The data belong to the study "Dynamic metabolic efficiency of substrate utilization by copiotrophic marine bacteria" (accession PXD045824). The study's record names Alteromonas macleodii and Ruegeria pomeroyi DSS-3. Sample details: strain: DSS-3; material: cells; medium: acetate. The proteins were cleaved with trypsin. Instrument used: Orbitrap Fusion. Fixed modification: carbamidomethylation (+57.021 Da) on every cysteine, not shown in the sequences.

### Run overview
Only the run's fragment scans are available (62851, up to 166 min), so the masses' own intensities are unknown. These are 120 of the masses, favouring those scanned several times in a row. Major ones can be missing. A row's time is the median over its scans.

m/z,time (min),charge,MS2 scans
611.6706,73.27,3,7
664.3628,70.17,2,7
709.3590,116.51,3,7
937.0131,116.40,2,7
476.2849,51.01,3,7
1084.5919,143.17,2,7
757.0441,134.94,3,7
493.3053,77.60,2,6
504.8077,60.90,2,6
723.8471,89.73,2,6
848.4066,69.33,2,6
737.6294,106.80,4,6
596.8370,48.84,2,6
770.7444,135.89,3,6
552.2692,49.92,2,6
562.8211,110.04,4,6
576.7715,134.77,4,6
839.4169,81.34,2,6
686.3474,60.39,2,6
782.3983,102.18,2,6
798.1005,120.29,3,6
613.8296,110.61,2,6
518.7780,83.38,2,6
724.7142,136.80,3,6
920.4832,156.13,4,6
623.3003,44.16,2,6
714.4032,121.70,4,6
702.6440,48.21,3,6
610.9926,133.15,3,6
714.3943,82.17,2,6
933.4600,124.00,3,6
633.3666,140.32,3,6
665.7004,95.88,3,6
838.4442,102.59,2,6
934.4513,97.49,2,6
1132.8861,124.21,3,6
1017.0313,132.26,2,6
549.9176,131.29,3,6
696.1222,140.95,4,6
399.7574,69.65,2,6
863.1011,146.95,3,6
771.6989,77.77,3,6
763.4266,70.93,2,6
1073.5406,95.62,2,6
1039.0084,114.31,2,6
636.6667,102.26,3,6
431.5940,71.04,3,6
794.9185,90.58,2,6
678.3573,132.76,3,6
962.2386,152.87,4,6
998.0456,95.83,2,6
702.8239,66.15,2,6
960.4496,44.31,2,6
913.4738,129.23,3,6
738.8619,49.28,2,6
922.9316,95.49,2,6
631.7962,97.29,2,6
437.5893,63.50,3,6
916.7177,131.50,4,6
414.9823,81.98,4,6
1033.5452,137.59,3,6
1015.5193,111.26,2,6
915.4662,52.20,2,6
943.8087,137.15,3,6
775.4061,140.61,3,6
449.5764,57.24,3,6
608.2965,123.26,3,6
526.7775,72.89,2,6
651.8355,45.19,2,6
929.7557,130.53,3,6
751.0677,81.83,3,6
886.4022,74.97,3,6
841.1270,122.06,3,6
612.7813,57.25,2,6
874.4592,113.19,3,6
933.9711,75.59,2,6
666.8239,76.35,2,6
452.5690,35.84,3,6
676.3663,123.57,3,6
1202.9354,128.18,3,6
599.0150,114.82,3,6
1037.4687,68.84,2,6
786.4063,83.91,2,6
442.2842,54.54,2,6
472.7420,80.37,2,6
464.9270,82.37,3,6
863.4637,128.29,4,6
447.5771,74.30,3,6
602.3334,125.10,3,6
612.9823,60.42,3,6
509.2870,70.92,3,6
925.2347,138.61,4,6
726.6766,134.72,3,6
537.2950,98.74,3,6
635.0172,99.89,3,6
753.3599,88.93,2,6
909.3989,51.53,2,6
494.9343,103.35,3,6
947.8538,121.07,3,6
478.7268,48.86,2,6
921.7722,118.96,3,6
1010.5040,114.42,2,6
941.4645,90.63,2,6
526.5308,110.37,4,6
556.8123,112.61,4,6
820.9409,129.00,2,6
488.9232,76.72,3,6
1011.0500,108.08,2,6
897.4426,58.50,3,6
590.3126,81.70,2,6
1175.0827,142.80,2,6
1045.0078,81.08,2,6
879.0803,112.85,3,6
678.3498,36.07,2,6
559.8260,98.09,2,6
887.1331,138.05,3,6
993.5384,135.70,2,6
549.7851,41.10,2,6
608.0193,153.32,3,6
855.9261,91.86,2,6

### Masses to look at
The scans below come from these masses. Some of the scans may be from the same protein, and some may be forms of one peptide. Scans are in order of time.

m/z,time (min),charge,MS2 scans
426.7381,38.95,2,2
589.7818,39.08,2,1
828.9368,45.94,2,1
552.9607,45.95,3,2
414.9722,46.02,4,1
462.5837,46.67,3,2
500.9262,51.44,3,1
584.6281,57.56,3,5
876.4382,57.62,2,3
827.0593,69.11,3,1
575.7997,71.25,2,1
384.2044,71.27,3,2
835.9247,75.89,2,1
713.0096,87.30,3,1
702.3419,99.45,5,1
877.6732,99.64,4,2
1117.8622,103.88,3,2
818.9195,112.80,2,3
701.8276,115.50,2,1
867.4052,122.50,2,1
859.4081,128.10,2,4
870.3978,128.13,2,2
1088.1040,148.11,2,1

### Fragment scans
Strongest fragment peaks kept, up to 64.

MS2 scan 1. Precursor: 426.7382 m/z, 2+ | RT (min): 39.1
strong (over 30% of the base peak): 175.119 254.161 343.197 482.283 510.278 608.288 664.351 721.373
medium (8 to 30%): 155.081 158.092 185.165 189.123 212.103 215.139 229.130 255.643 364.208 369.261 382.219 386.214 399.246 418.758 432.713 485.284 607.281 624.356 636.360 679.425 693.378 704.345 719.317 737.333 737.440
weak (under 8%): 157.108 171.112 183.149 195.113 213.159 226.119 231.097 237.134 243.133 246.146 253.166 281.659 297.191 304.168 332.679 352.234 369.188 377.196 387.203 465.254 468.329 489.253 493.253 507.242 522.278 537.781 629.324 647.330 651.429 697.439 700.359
Explained peaks: 189.123 y2, 246.146 y3, 343.197 y4, 254.161 b2, 382.219 b3, 510.278 b4, 255.643 b4(2+), 304.168 b5(2+), 664.351 b6, 332.679 b6(2+), 721.373 b7, 171.112 y2-18, 237.134 b2-17, 364.208 b3-18, 493.253 b4-17, 647.330 b6-17, 704.345 b7-17, 482.283 a4, 636.360 a6, 693.378 a7, 155.081 internal-PG, 212.103 internal-PGG, 226.119 internal-PQ
Ranking:
  RPQQPGGI - 0.99

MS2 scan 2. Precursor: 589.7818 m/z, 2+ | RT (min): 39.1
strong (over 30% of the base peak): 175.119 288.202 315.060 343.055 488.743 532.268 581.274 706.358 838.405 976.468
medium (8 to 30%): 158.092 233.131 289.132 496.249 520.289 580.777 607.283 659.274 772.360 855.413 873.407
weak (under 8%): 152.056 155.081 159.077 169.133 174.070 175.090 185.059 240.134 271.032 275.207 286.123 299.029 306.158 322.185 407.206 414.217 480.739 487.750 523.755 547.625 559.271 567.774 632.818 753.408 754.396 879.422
Explained peaks: 175.119 y1, 306.158 y2, 407.206 y3, 520.289 y4, 706.358 y6, 532.268 y9(2+), 659.274 b6, 772.360 b7, 873.407 b8, 158.092 y1-17, 289.132 y2-17, 523.755 y9-17(2+), 185.059 b2-18, 580.777 parent-18(2+), 581.274 parent-17(2+)
Ranking:
  DSNRGEITMR - 0.99

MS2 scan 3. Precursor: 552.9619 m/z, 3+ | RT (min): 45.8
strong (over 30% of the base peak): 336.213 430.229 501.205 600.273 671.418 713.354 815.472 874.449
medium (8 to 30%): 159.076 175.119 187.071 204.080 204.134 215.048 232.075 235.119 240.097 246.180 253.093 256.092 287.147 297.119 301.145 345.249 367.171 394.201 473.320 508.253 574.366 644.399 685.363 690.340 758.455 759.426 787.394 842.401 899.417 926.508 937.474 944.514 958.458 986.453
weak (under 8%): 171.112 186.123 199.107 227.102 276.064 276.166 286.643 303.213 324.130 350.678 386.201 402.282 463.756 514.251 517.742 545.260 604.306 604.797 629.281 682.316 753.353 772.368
Explained peaks: 175.119 y1, 303.213 y2, 402.282 y3, 473.320 y4, 574.366 y5, 671.418 y6, 336.213 y6(2+), 758.455 y7, 815.472 y8, 944.514 y9, 501.205 b5, 600.273 b6, 713.354 b7, 842.401 b8, 899.417 b9, 986.453 b10, 926.508 y9-18, 463.756 y9-18(2+), 685.363 a7, 958.458 a10, 159.076 internal-EG-28, 171.112 internal-AV, 187.071 internal-EG, 199.107 internal-PT
Ranking:
  DRGGDVIEGSPTAVKR - 0.99
Looks chimeric with: QQGAPHVALAHDPEGK (3+, m/z 552.28): 204.134 y2, 430.229 y4, 545.260 y5, 682.316 y6, 753.353 y7, 937.474 y9

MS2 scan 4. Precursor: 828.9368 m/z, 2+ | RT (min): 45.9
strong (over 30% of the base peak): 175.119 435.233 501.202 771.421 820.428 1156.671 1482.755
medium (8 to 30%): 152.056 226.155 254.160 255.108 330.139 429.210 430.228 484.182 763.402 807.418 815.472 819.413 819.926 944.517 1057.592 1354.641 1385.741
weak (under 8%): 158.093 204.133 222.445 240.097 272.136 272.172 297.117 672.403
Same neutral mass as scan 3, at another charge and at about the same time. The peaks in common include that scan's b5, y1, y8 and y9.
Explained peaks: 175.119 y1, 815.472 y8, 944.517 y9, 1057.592 y10, 1156.671 y11, 1385.741 y14, 771.421 y15(2+), 272.136 b2, 501.202 b5, 1354.641 b14, 1482.755 b15, 158.093 y1-17, 255.108 b2-17, 484.182 b5-17, 819.926 parent-18(2+), 820.428 parent-17(2+)
Ranking:
  DRGGDVIEGSPTAVKR - 0.99

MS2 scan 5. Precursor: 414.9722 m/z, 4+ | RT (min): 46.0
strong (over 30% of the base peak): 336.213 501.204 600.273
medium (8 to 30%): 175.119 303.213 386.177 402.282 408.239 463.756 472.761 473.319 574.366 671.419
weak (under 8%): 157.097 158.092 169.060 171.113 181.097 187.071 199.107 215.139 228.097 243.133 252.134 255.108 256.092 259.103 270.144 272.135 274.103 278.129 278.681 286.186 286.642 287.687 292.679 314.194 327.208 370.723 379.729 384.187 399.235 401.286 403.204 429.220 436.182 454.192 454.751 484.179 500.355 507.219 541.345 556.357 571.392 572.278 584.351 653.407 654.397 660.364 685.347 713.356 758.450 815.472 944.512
Same neutral mass as scan 4, at another charge and at about the same time. The peaks in common include scan 4's b2, b5, y1, y8 and y9.
Explained peaks: 175.119 y1, 303.213 y2, 402.282 y3, 473.319 y4, 574.366 y5, 287.687 y5(2+), 671.419 y6, 336.213 y6(2+), 758.450 y7, 379.729 y7(2+), 815.472 y8, 408.239 y8(2+), 944.512 y9, 472.761 y9(2+), 272.135 b2, 386.177 b4, 501.204 b5, 600.273 b6, 713.356 b7, 158.092 y1-17, 286.186 y2-17, 556.357 y5-18, 278.681 y5-18(2+), 653.407 y6-18, 654.397 y6-17, 327.208 y6-18(2+), 370.723 y7-18(2+), 399.235 y8-18(2+), 463.756 y9-18(2+), 255.108 b2-17, 484.179 b5-17, 572.278 a6, 169.060 internal-EG-18, 171.113 internal-AV, 181.097 internal-PT-18, 187.071 internal-EG, 199.107 internal-PT, 215.139 internal-IE-28, 243.133 internal-IE, 252.134 internal-PTA-18, 256.092 internal-EGS-18, 270.144 internal-PTA, 274.103 internal-EGS
Ranking:
  DRGGDVIEGSPTAVKR - 0.99

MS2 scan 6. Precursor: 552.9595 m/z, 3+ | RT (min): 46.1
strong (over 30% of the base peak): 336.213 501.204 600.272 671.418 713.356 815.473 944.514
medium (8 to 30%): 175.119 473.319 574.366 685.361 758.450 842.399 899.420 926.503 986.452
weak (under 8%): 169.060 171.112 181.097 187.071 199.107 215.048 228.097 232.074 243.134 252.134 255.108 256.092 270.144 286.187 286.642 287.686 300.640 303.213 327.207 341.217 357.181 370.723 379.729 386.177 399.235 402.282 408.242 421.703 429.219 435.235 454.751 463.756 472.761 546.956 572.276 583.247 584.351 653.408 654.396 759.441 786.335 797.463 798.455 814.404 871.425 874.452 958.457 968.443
The same neutral mass as scan 4, in a different charge state and at about the same time. Shared peaks include scan 4's b5, y1, y8 and y9.
Explained peaks: 175.119 y1, 303.213 y2, 402.282 y3, 473.319 y4, 574.366 y5, 287.686 y5(2+), 671.418 y6, 336.213 y6(2+), 758.450 y7, 379.729 y7(2+), 815.473 y8, 408.242 y8(2+), 944.514 y9, 472.761 y9(2+), 386.177 b4, 501.204 b5, 600.272 b6, 300.640 b6(2+), 713.356 b7, 357.181 b7(2+), 842.399 b8, 421.703 b8(2+), 899.420 b9, 986.452 b10, 286.187 y2-17, 653.408 y6-18, 654.396 y6-17, 327.207 y6-18(2+), 370.723 y7-18(2+), 797.463 y8-18, 399.235 y8-18(2+), 926.503 y9-18, 463.756 y9-18(2+), 255.108 b2-17, 583.247 b6-17, 968.443 b10-18, 572.276 a6, 685.361 a7, 814.404 a8, 871.425 a9, 958.457 a10, 546.956 parent-18(3+), 169.060 internal-EG-18, 171.112 internal-AV, 181.097 internal-PT-18, 187.071 internal-EG, 199.107 internal-PT, 243.134 internal-IE, 252.134 internal-PTA-18, 270.144 internal-PTA
Ranking:
  DRGGDVIEGSPTAVKR - 0.99

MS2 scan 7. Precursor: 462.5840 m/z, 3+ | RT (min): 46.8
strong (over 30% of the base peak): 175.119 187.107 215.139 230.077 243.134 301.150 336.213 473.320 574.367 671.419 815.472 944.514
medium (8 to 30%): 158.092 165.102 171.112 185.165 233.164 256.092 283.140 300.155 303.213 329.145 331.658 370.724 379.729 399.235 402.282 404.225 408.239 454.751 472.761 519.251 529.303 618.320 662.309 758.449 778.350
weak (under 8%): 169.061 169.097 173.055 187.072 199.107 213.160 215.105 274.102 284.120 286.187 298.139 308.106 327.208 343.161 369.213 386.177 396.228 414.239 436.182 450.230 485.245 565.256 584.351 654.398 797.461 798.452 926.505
Relative to scan 6, the neutral mass is about 271.13 Da lighter. The peaks in common include that scan's y6, y6(2+), y7, y7(2+), y8, y8(2+), y9 and y9(2+). Shifted by that mass: that scan's b5 to 230.077 (b3 here), b6 to 329.145 (b4 here).
Explained peaks: 175.119 y1, 303.213 y2, 402.282 y3, 473.320 y4, 574.367 y5, 671.419 y6, 336.213 y6(2+), 758.449 y7, 379.729 y7(2+), 815.472 y8, 408.239 y8(2+), 944.514 y9, 472.761 y9(2+), 529.303 y10(2+), 230.077 b3, 329.145 b4, 158.092 y1-17, 286.187 y2-17, 654.398 y6-17, 327.208 y6-18(2+), 370.724 y7-18(2+), 797.461 y8-18, 798.452 y8-17, 399.235 y8-18(2+), 926.505 y9-18, 301.150 a4, 169.061 internal-EG-18, 171.112 internal-AV, 173.055 internal-GD, 185.165 internal-VI-28, 187.072 internal-EG, 199.107 internal-PT, 213.160 internal-VI, 215.139 internal-IE-28, 243.134 internal-IE, 256.092 internal-EGS-18, 274.102 internal-EGS, 300.155 internal-IEG, 343.161 internal-GSPT, 369.213 internal-PTAV
Ranking:
  GGDVIEGSPTAVKR - 0.99

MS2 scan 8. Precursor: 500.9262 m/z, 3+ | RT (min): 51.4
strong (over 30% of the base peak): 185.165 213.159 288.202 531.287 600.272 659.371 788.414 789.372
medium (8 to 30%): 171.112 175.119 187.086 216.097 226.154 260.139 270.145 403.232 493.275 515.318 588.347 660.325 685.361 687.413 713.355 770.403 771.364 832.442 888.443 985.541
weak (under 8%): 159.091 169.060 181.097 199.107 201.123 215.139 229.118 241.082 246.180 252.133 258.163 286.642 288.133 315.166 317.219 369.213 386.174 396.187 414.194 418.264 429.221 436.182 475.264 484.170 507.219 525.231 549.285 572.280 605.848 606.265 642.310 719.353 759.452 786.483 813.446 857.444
Relative to scan 6, this peptide measures about 156.10 Da lighter. Shared peaks include scan 6's b4, b6 and b7. Shifted by that mass, divided by the ion's charge: scan 6's y3 to 246.180 (y2 here), y4 to 317.219 (y3 here), y5 to 418.264 (y4 here), y6 to 515.318 (y5 here), y6(2+) to 258.163 (y5(2+) here).
Explained peaks: 246.180 y2, 317.219 y3, 418.264 y4, 515.318 y5, 258.163 y5(2+), 659.371 y7, 788.414 y8, 386.174 b4, 600.272 b6, 713.355 b7, 201.123 y4-17(2+), 770.403 y8-18, 572.280 a6, 685.361 a7, 252.133 internal-PTA-18, 270.145 internal-PTA, 369.213 internal-PTAV
Ranking:
  DRGGDVIEGSPTAVK - 0.99

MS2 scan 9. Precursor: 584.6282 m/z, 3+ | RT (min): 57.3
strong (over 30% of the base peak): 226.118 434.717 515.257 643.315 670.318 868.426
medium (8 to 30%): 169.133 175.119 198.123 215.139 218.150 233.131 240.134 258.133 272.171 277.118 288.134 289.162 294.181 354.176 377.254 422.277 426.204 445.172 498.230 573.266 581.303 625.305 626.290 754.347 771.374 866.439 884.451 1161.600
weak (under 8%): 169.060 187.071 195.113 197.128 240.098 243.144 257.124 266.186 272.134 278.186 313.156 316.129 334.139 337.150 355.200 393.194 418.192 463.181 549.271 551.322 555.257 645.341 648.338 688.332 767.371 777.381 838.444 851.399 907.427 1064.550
Explained peaks: 175.119 y1, 289.162 y2, 515.257 y4, 258.133 y4(2+), 643.315 y5, 771.374 y6, 868.426 y7, 434.717 y7(2+), 1064.550 y9, 1161.600 y10, 581.303 y10(2+), 187.071 b2, 334.139 b3, 463.181 b4, 688.332 b6, 393.194 b7(2+), 884.451 b8, 272.134 y2-17, 498.230 y4-17, 625.305 y5-18, 626.290 y5-17, 313.156 y5-18(2+), 754.347 y6-17, 851.399 y7-17, 426.204 y7-17(2+), 169.060 b2-18, 316.129 b3-18, 445.172 b4-18, 573.266 b5-18, 670.318 b6-18, 767.371 b7-18, 866.439 b8-18, 169.133 internal-PV-28, 195.113 internal-PP, 197.128 internal-PV, 198.123 internal-PQ-28, 226.118 internal-PQ, 257.124 internal-QQ, 277.118 internal-FE, 294.181 internal-PPV, 354.176 internal-PQQ, 422.277 internal-KPPV
Ranking:
  EGFEKPPVPQQPENR - 0.99

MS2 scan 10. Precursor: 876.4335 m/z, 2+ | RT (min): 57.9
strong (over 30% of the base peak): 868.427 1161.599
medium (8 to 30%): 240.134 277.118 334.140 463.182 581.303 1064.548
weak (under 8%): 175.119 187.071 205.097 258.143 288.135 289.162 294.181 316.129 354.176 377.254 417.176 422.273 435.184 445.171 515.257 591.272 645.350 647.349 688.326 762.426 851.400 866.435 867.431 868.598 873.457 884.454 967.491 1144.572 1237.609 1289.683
The same neutral mass as scan 9, in a different charge state. Shared peaks include that scan's b8, y1, y2, y4, y7, y9, y10 and y10(2+).
Explained peaks: 175.119 y1, 289.162 y2, 515.257 y4, 868.427 y7, 967.491 y8, 1064.548 y9, 1161.599 y10, 581.303 y10(2+), 1289.683 y11, 645.350 y11(2+), 187.071 b2, 334.140 b3, 463.182 b4, 591.272 b5, 688.326 b6, 884.454 b8, 1237.609 b11, 851.400 y7-17, 1144.572 y10-17, 316.129 b3-18, 445.171 b4-18, 866.435 b8-18, 435.184 a4, 867.431 parent-18(2+), 205.097 internal-GF, 240.134 internal-EK-18, 258.143 internal-EK, 277.118 internal-FE, 294.181 internal-PPV, 354.176 internal-PQQ, 422.273 internal-KPPV, 647.349 internal-PPVPQQ
Ranking:
  EGFEKPPVPQQPENR - 0.90

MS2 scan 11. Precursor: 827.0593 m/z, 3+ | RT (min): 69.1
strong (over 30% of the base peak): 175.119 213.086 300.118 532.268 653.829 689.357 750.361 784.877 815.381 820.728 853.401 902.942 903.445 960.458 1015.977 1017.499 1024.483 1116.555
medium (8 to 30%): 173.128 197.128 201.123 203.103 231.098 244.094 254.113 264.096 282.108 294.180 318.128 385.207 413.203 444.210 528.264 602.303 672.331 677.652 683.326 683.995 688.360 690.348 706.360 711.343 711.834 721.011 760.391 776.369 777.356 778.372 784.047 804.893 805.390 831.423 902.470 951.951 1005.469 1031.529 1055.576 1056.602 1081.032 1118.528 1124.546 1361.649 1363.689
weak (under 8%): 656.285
Explained peaks: 175.119 y1, 706.360 y6, 532.268 y9(2+), 653.829 y11(2+), 711.343 y12(2+), 784.877 y13(2+), 853.401 y14(2+), 902.942 y15(2+), 960.458 y16(2+), 1024.483 y17(2+), 1081.032 y18(2+), 1124.546 y19(2+), 231.098 b2, 318.128 b3, 776.369 y13-17(2+), 1015.977 y17-17(2+), 213.086 b2-18, 300.118 b3-18, 413.203 b4-18, 656.285 b6-18, 203.103 a2, 820.728 parent-18(3+), 173.128 internal-SI-28, 201.123 internal-SI, 244.094 internal-QD, 444.210 internal-SIQD, 903.445 y15(2+) isotope
Ranking:
  ETSIQDVHFDKDSNRGEITMR via the M+1 peak - 0.99

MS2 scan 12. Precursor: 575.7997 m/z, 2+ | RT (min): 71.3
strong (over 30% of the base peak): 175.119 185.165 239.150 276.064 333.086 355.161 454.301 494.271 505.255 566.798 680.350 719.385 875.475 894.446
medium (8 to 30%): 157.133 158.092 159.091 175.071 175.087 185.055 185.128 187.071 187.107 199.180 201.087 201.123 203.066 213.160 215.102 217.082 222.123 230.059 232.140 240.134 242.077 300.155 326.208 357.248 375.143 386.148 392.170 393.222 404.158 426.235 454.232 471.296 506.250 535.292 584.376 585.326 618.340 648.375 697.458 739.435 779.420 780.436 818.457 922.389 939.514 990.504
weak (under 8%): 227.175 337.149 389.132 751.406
Explained peaks: 175.119 y1, 393.222 y3, 494.271 y4, 680.350 y5, 779.420 y6, 894.446 y7, 158.092 y1-17, 239.150 b2-18, 240.134 b2-17, 355.161 b3-17, 454.232 b4-17, 566.798 parent-18(2+), 159.091 imm(W)
Ranking:
  QKDVWTFAR - 0.90
Looks chimeric with: CDGVTLLCGR (2+, m/z 575.77): 232.140 y2, 276.064 b2, 333.086 b3, 392.170 y3, 505.255 y4, 618.340 y5, 719.385 y6, 818.457 y7, 875.475 y8, 990.504 y9

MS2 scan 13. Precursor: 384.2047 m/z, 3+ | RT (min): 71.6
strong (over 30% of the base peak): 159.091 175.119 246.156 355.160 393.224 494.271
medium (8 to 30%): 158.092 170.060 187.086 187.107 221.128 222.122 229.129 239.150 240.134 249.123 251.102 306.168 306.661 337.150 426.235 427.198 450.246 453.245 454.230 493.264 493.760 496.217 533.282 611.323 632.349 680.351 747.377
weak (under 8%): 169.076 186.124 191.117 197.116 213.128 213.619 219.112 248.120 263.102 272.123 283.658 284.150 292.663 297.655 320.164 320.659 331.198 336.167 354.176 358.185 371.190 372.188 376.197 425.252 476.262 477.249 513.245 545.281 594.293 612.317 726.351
The same neutral mass as scan 12, at another charge and at about the same time. The peaks in common include that scan's y1, y3, y4 and y5.
Explained peaks: 175.119 y1, 246.156 y2, 393.224 y3, 197.116 y3(2+), 494.271 y4, 680.351 y5, 372.188 b3, 158.092 y1-17, 229.129 y2-17, 376.197 y3-17, 476.262 y4-18, 477.249 y4-17, 239.150 b2-18, 240.134 b2-17, 354.176 b3-18, 355.160 b3-17, 453.245 b4-18, 454.230 b4-17, 320.164 b5-18(2+), 320.659 b5-17(2+), 191.117 internal-FA-28, 219.112 internal-FA, 221.128 internal-TF-28, 249.123 internal-TF, 159.091 imm(W)
Ranking:
  QKDVWTFAR - 0.99

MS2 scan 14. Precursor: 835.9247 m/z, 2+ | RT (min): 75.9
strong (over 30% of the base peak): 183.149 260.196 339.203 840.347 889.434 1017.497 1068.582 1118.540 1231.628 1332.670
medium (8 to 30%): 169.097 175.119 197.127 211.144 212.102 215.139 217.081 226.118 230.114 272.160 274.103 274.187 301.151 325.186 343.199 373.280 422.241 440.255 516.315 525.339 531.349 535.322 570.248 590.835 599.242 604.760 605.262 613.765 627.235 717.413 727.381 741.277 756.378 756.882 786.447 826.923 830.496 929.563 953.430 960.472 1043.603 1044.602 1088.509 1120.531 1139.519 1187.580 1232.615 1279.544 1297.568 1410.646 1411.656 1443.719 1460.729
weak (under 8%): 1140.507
Explained peaks: -
Ranking: unknown

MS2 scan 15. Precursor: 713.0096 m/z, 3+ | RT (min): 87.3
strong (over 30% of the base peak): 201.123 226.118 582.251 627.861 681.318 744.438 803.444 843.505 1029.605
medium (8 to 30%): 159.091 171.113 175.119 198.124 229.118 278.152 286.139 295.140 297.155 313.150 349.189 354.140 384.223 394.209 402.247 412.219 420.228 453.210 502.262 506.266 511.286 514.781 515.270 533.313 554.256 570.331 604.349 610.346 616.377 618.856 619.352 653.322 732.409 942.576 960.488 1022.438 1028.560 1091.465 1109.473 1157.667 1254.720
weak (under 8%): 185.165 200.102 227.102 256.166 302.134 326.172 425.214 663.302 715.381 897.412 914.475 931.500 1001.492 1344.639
Explained peaks: 278.152 y2, 349.189 y3, 420.228 y4, 533.313 y5, 604.349 y6, 732.409 y7, 803.444 y8, 931.500 y9, 1028.560 y10, 514.781 y10(2+), 229.118 b2, 582.251 b5, 681.318 b6, 1022.438 b9, 1109.473 b10, 715.381 y7-17, 914.475 y9-17, 506.266 y10-17(2+), 663.302 b6-18, 1091.465 b10-18, 201.123 a2, 554.256 a5, 653.322 a6, 256.166 internal-ALA, 295.140 internal-SPQ-18, 297.155 internal-PQA, 313.150 internal-SPQ, 326.172 internal-VPE, 354.140 internal-TDH, 384.223 internal-AQAL, 425.214 internal-PQAQ, 453.210 internal-TDHV
Ranking:
  DITDHVPEDSPQAQALAAMK - 0.99
Looks chimeric with: AVPQSVVQTINIR (2+, m/z 712.91): 171.113 b2, 175.119 y1, 402.247 y3, 616.377 y5, 744.438 y6, 843.505 y7, 942.576 y8, 1029.605 y9, 1157.667 y10, 1254.720 y11

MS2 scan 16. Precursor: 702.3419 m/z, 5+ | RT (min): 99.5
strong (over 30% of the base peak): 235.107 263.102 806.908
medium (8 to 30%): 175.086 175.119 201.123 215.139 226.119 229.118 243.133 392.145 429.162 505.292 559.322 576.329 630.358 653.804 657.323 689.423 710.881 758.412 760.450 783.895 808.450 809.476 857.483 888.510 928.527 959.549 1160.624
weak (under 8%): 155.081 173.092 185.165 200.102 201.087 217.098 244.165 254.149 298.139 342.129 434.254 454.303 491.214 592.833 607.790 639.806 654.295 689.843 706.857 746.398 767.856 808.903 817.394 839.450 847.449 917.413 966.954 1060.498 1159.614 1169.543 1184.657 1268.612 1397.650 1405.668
Explained peaks: 175.119 y1, 434.254 y3, 505.292 y4, 576.329 y5, 760.450 y7, 888.510 y8, 959.549 y9, 1184.657 y11, 592.833 y11(2+), 806.908 y15(2+), 263.102 b2, 392.145 b3, 491.214 b4, 235.107 a2, 155.081 internal-GP, 200.102 internal-QA, 201.123 internal-EV-28, 215.139 internal-IT, 226.119 internal-PQ, 229.118 internal-EV, 243.133 internal-IE, 342.129 internal-PED, 429.162 internal-PEDS
Ranking:
  DFEVIEGGPDRDITDHVPEDSPQAQALAAMKR - 0.90

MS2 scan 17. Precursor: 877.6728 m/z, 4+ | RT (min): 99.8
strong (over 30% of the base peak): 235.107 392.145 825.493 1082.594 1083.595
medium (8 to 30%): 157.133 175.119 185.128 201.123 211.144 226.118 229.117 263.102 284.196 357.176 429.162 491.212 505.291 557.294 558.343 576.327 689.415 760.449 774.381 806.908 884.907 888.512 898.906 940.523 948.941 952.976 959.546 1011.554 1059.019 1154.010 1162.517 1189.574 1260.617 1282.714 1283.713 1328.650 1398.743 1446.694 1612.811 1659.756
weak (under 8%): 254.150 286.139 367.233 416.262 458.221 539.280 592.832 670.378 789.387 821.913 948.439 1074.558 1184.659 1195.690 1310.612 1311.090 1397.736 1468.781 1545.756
The same neutral mass as scan 16, at another charge and at about the same time. The peaks in common include that scan's y4, y5, y7, y8, y9, y11, y11(2+) and y15(2+).
Explained peaks: 175.119 y1, 505.291 y4, 576.327 y5, 689.415 y6, 760.449 y7, 888.512 y8, 959.546 y9, 1184.659 y11, 592.832 y11(2+), 1612.811 y15, 806.908 y15(2+), 263.102 b2, 392.145 b3, 491.212 b4, 1659.756 b15, 898.906 b16(2+), 948.439 b17(2+), 1162.517 b21(2+), 1154.010 b21-17(2+), 235.107 a2, 357.176 internal-IEGG, 429.162 internal-PEDS, 948.941 b17(2+) isotope
Ranking:
  DFEVIEGGPDRDITDHVPEDSPQAQALAAMKR - 0.90

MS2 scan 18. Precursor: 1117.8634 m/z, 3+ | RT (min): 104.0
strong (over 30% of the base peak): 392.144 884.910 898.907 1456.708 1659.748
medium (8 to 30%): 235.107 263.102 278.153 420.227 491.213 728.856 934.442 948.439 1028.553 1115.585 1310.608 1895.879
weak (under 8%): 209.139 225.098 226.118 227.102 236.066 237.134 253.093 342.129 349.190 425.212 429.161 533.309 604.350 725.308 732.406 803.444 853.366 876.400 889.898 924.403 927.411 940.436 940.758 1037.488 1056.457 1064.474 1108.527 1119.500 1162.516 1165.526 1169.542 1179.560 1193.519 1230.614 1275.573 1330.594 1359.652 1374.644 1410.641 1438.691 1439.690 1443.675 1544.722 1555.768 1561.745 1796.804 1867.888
Compared with scan 17, the neutral mass is about 156.09 Da lighter. The peaks in common include that scan's b2, b3, b4, b15, b16(2+), b17(2+) and b21(2+). Moved by the same mass: that scan's y4 to 349.190 (y3 here), y5 to 420.227 (y4 here), y6 to 533.309 (y5 here), y7 to 604.350 (y6 here), y8 to 732.406 (y7 here).
Explained peaks: 278.153 y2, 349.190 y3, 420.227 y4, 533.309 y5, 604.350 y6, 732.406 y7, 803.444 y8, 1028.553 y10, 1115.585 y11, 1230.614 y12, 1359.652 y13, 1456.708 y14, 728.856 y14(2+), 1555.768 y15, 263.102 b2, 392.144 b3, 491.213 b4, 1330.594 b12, 1443.675 b13, 1544.722 b14, 1659.748 b15, 1796.804 b16, 898.907 b16(2+), 1895.879 b17, 948.439 b17(2+), 1162.516 b21(2+), 1438.691 y14-18, 1439.690 y14-17, 889.898 b16-18(2+), 235.107 a2, 1867.888 a17, 209.139 internal-HV-28, 225.098 internal-DH-28, 226.118 internal-PQ, 227.102 internal-PE, 237.134 internal-HV, 253.093 internal-DH, 342.129 internal-PED, 425.212 internal-PQAQ, 429.161 internal-PEDS
Ranking:
  DFEVIEGGPDRDITDHVPEDSPQAQALAAMK - 0.99

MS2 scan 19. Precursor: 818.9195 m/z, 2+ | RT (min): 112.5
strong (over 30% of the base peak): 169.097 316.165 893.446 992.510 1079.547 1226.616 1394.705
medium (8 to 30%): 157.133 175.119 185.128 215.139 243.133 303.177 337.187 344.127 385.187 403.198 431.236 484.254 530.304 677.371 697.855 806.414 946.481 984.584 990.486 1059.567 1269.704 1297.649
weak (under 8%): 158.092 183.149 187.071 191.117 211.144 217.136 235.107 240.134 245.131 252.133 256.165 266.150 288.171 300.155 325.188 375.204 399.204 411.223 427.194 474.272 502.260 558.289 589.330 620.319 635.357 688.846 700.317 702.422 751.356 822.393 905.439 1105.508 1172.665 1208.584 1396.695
Explained peaks: 175.119 y1, 303.177 y3, 431.236 y4, 530.304 y5, 677.371 y6, 806.414 y7, 893.446 y8, 992.510 y9, 1079.547 y10, 1226.616 y11, 1297.649 y12, 1394.705 y13, 697.855 y13(2+), 243.133 b2, 411.223 b4, 558.289 b5, 158.092 y1-17, 688.846 y13-18(2+), 215.139 a2, 169.097 internal-PA, 235.107 internal-FS, 316.165 internal-PAF, 375.204 internal-FVQ, 403.198 internal-PAFS
Ranking:
  IEPAFSVSEFVQGAR - 0.99
Looks chimeric with: ACGGSATLAPMDITDPAAMATLCR (3+, m/z 817.71): 620.319 y5, 751.356 y6, 822.393 y7, 990.486 y9, 1105.508 y10

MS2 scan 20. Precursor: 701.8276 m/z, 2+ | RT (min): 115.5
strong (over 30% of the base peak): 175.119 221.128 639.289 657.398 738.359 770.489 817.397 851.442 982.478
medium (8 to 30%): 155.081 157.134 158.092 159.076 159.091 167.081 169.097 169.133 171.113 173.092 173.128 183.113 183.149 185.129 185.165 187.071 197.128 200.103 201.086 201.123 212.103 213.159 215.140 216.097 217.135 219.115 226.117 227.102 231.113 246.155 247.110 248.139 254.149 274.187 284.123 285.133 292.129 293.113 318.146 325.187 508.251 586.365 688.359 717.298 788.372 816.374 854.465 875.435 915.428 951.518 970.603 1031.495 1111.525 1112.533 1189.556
Explained peaks: 175.119 y1, 508.251 y4, 639.289 y5, 738.359 y6, 851.442 y7, 982.478 y8, 1111.525 y9, 292.129 b3, 158.092 y1-17
Ranking:
  GAYEMIVMGFER - 0.99

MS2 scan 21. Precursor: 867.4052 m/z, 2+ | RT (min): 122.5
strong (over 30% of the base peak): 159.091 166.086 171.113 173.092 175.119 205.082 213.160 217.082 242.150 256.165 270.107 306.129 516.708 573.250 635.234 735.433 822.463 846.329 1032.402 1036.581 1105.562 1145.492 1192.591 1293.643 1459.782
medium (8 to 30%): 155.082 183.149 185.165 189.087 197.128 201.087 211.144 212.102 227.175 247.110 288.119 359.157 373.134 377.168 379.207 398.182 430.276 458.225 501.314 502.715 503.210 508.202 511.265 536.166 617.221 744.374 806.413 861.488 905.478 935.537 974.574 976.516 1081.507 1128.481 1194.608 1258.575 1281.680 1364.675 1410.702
Explained peaks: 205.082 y2, 306.129 y3, 377.168 y4, 247.110 b2, 635.234 b6, 846.329 b8, 1032.402 b9, 1145.492 b10, 1258.575 b11, 288.119 y3-18, 359.157 y4-18, 458.225 y5-18, 617.221 b6-18, 398.182 internal-PNW, 511.265 internal-PNWL, 159.091 imm(W)
Ranking:
  VM[Oxidation]GTDDPNWLLVATDA - 0.99
Looks chimeric with: AALLATSEAVQQIFDR (2+, m/z 866.96): 175.119 y1, 256.165 b3, 806.413 y6, 905.478 y7, 976.516 y8, 1105.562 y9, 1192.591 y10, 1293.643 y11, 1364.675 y12

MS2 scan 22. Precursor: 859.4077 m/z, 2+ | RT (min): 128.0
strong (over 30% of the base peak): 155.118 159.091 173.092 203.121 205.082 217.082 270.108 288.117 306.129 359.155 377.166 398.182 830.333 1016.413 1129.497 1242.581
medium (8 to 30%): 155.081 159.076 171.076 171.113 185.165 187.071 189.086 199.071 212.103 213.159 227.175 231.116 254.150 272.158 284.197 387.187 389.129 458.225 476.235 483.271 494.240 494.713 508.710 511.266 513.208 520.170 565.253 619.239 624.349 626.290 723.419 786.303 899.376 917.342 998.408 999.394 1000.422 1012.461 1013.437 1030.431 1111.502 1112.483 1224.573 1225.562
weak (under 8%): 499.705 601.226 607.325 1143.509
Relative to scan 21, the neutral mass is about 16.00 Da lighter. Shared peaks include scan 21's y2, y3 and y4. Moved by the same mass: scan 21's b2 to 231.116, b6 to 619.239, b8 to 830.333, b9 to 1016.413, b10 to 1129.497.
Explained peaks: 205.082 y2, 306.129 y3, 377.166 y4, 476.235 y5, 231.116 b2, 619.239 b6, 830.333 b8, 1016.413 b9, 1129.497 b10, 1242.581 b11, 187.071 y2-18, 288.117 y3-18, 359.155 y4-18, 458.225 y5-18, 601.226 b6-18, 998.408 b9-18, 999.394 b9-17, 1224.573 b11-18, 1225.562 b11-17, 203.121 a2, 155.081 internal-AT-18, 159.076 internal-GT, 171.113 internal-VA, 173.092 internal-AT, 185.165 internal-LV-28, 189.086 internal-TD-28, 199.071 internal-TD-18, 212.103 internal-PN, 213.159 internal-LV, 217.082 internal-TD, 227.175 internal-LL, 254.150 internal-VAT-18, 272.158 internal-VAT, 284.197 internal-LVA, 387.187 internal-VATD, 389.129 internal-GTDD, 398.182 internal-PNW, 511.266 internal-PNWL, 513.208 internal-DPNW, 624.349 internal-PNWLL, 723.419 internal-PNWLLV, 159.091 imm(W)
Ranking:
  VMGTDDPNWLLVATDA - 0.99

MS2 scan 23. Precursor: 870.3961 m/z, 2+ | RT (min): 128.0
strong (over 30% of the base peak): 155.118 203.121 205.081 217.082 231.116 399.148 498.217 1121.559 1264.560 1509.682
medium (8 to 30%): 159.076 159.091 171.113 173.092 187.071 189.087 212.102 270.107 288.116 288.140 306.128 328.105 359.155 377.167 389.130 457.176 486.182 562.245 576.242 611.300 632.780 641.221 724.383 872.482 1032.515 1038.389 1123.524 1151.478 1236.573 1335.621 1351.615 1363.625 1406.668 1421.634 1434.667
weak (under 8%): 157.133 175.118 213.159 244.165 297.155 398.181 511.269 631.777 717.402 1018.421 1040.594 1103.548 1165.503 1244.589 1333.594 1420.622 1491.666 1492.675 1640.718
Relative to scan 22, this peptide measures about 21.98 Da heavier. Recurring here: scan 22's b2, y2, y3 and y4. Moved by the same mass: that scan's b6 to 641.221, b9 to 1038.389, b10 to 1151.478, b11 to 1264.560.
Explained peaks: 205.081 y2, 306.128 y3, 377.167 y4, 1236.573 y11, 1351.615 y12, 1509.682 y14, 1640.718 y15, 231.116 b2, 288.140 b3, 641.221 b6, 1038.389 b9, 1151.478 b10, 1264.560 b11, 1363.625 b12, 1434.667 b13, 187.071 y2-18, 288.116 y3-18, 359.155 y4-18, 1333.594 y12-18, 1491.666 y14-18, 203.121 a2, 1406.668 a13, 159.076 internal-GT, 171.113 internal-VA, 173.092 internal-AT, 189.087 internal-TD-28, 212.102 internal-PN, 213.159 internal-LV, 217.082 internal-TD, 398.181 internal-PNW, 511.269 internal-PNWL, 159.091 imm(W), 1492.675 y14-18 isotope
Ranking:
  VMGTDDPNWLLVATDA with a sodium ion in place of a proton (+21.982 Da) (unlocalised) - 0.90

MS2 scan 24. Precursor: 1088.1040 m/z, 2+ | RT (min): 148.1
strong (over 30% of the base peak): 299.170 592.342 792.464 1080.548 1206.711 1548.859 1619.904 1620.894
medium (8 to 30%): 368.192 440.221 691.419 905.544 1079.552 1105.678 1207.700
Explained peaks: 592.342 y5, 691.419 y6, 792.464 y7, 905.544 y8, 1105.678 y10, 1206.711 y11, 1548.859 y14, 1619.904 y15, 299.170 b3, 440.221 b5-17, 1620.894 y15 isotope
Ranking:
  IGQTGVADNLTSLLTVLNAFK - 0.90

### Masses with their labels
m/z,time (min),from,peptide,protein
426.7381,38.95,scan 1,RPQQPGGI,R body protein RebB-like protein (Q5LKI2)
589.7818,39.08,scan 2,DSNRGEITMR,"Transporter, Tim44 family (Q5LLN6)"
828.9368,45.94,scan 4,DRGGDVIEGSPTAVKR,"Transporter, Tim44 family (Q5LLN6)"
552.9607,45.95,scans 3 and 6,DRGGDVIEGSPTAVKR,"Transporter, Tim44 family (Q5LLN6)"
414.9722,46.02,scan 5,DRGGDVIEGSPTAVKR,"Transporter, Tim44 family (Q5LLN6)"
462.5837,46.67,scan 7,GGDVIEGSPTAVKR,"Transporter, Tim44 family (Q5LLN6)"
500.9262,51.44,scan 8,DRGGDVIEGSPTAVK,"Transporter, Tim44 family (Q5LLN6)"
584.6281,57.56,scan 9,EGFEKPPVPQQPENR,"Transporter, Tim44 family (Q5LLN6)"
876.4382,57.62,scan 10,EGFEKPPVPQQPENR,"Transporter, Tim44 family (Q5LLN6)"
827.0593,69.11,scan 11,ETSIQDVHFDKDSNRGEITMR via the M+1 peak,"Transporter, Tim44 family (Q5LLN6)"
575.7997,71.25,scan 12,QKDVWTFAR,"Transporter, Tim44 family (Q5LLN6)"
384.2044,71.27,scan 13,QKDVWTFAR,"Transporter, Tim44 family (Q5LLN6)"
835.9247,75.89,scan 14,unlabelled,-
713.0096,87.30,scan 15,DITDHVPEDSPQAQALAAMK,"Transporter, Tim44 family (Q5LLN6)"
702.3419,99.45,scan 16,DFEVIEGGPDRDITDHVPEDSPQAQALAAMKR,"Transporter, Tim44 family (Q5LLN6)"
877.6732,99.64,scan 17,DFEVIEGGPDRDITDHVPEDSPQAQALAAMKR,"Transporter, Tim44 family (Q5LLN6)"
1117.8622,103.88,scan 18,DFEVIEGGPDRDITDHVPEDSPQAQALAAMK,"Transporter, Tim44 family (Q5LLN6)"
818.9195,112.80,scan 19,IEPAFSVSEFVQGAR,"Transporter, Tim44 family (Q5LLN6)"
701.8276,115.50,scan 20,GAYEMIVMGFER,"Transporter, Tim44 family (Q5LLN6)"
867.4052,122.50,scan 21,VM[Oxidation]GTDDPNWLLVATDA,"Transporter, Tim44 family (Q5LLN6)"
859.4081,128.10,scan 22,VMGTDDPNWLLVATDA,"Transporter, Tim44 family (Q5LLN6)"
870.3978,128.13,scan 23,"VMGTDDPNWLLVATDA plus a sodium ion in place of a proton (+21.982 Da), site not determined","Transporter, Tim44 family (Q5LLN6)"
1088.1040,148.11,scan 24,IGQTGVADNLTSLLTVLNAFK,R body protein RebB-like protein (Q5LKI2)

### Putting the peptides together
- Scans 1 and 24: 2 peptides of R body protein RebB-like protein (SPOA0399, Q5LKI2). These scans cover residues 86-114 of its 114 residues.
- Scans 2, 3, 4, 5, 6, 7, 8, 9, 10, 11, 12, 13, 15, 16, 17, 18, 19, 20, 21, 22 and 23: 13 peptides of Transporter, Tim44 family (SPO3886, Q5LLN6). These scans cover residues 30-44, 48-106, 147-167 and 178-218 of its 218 residues.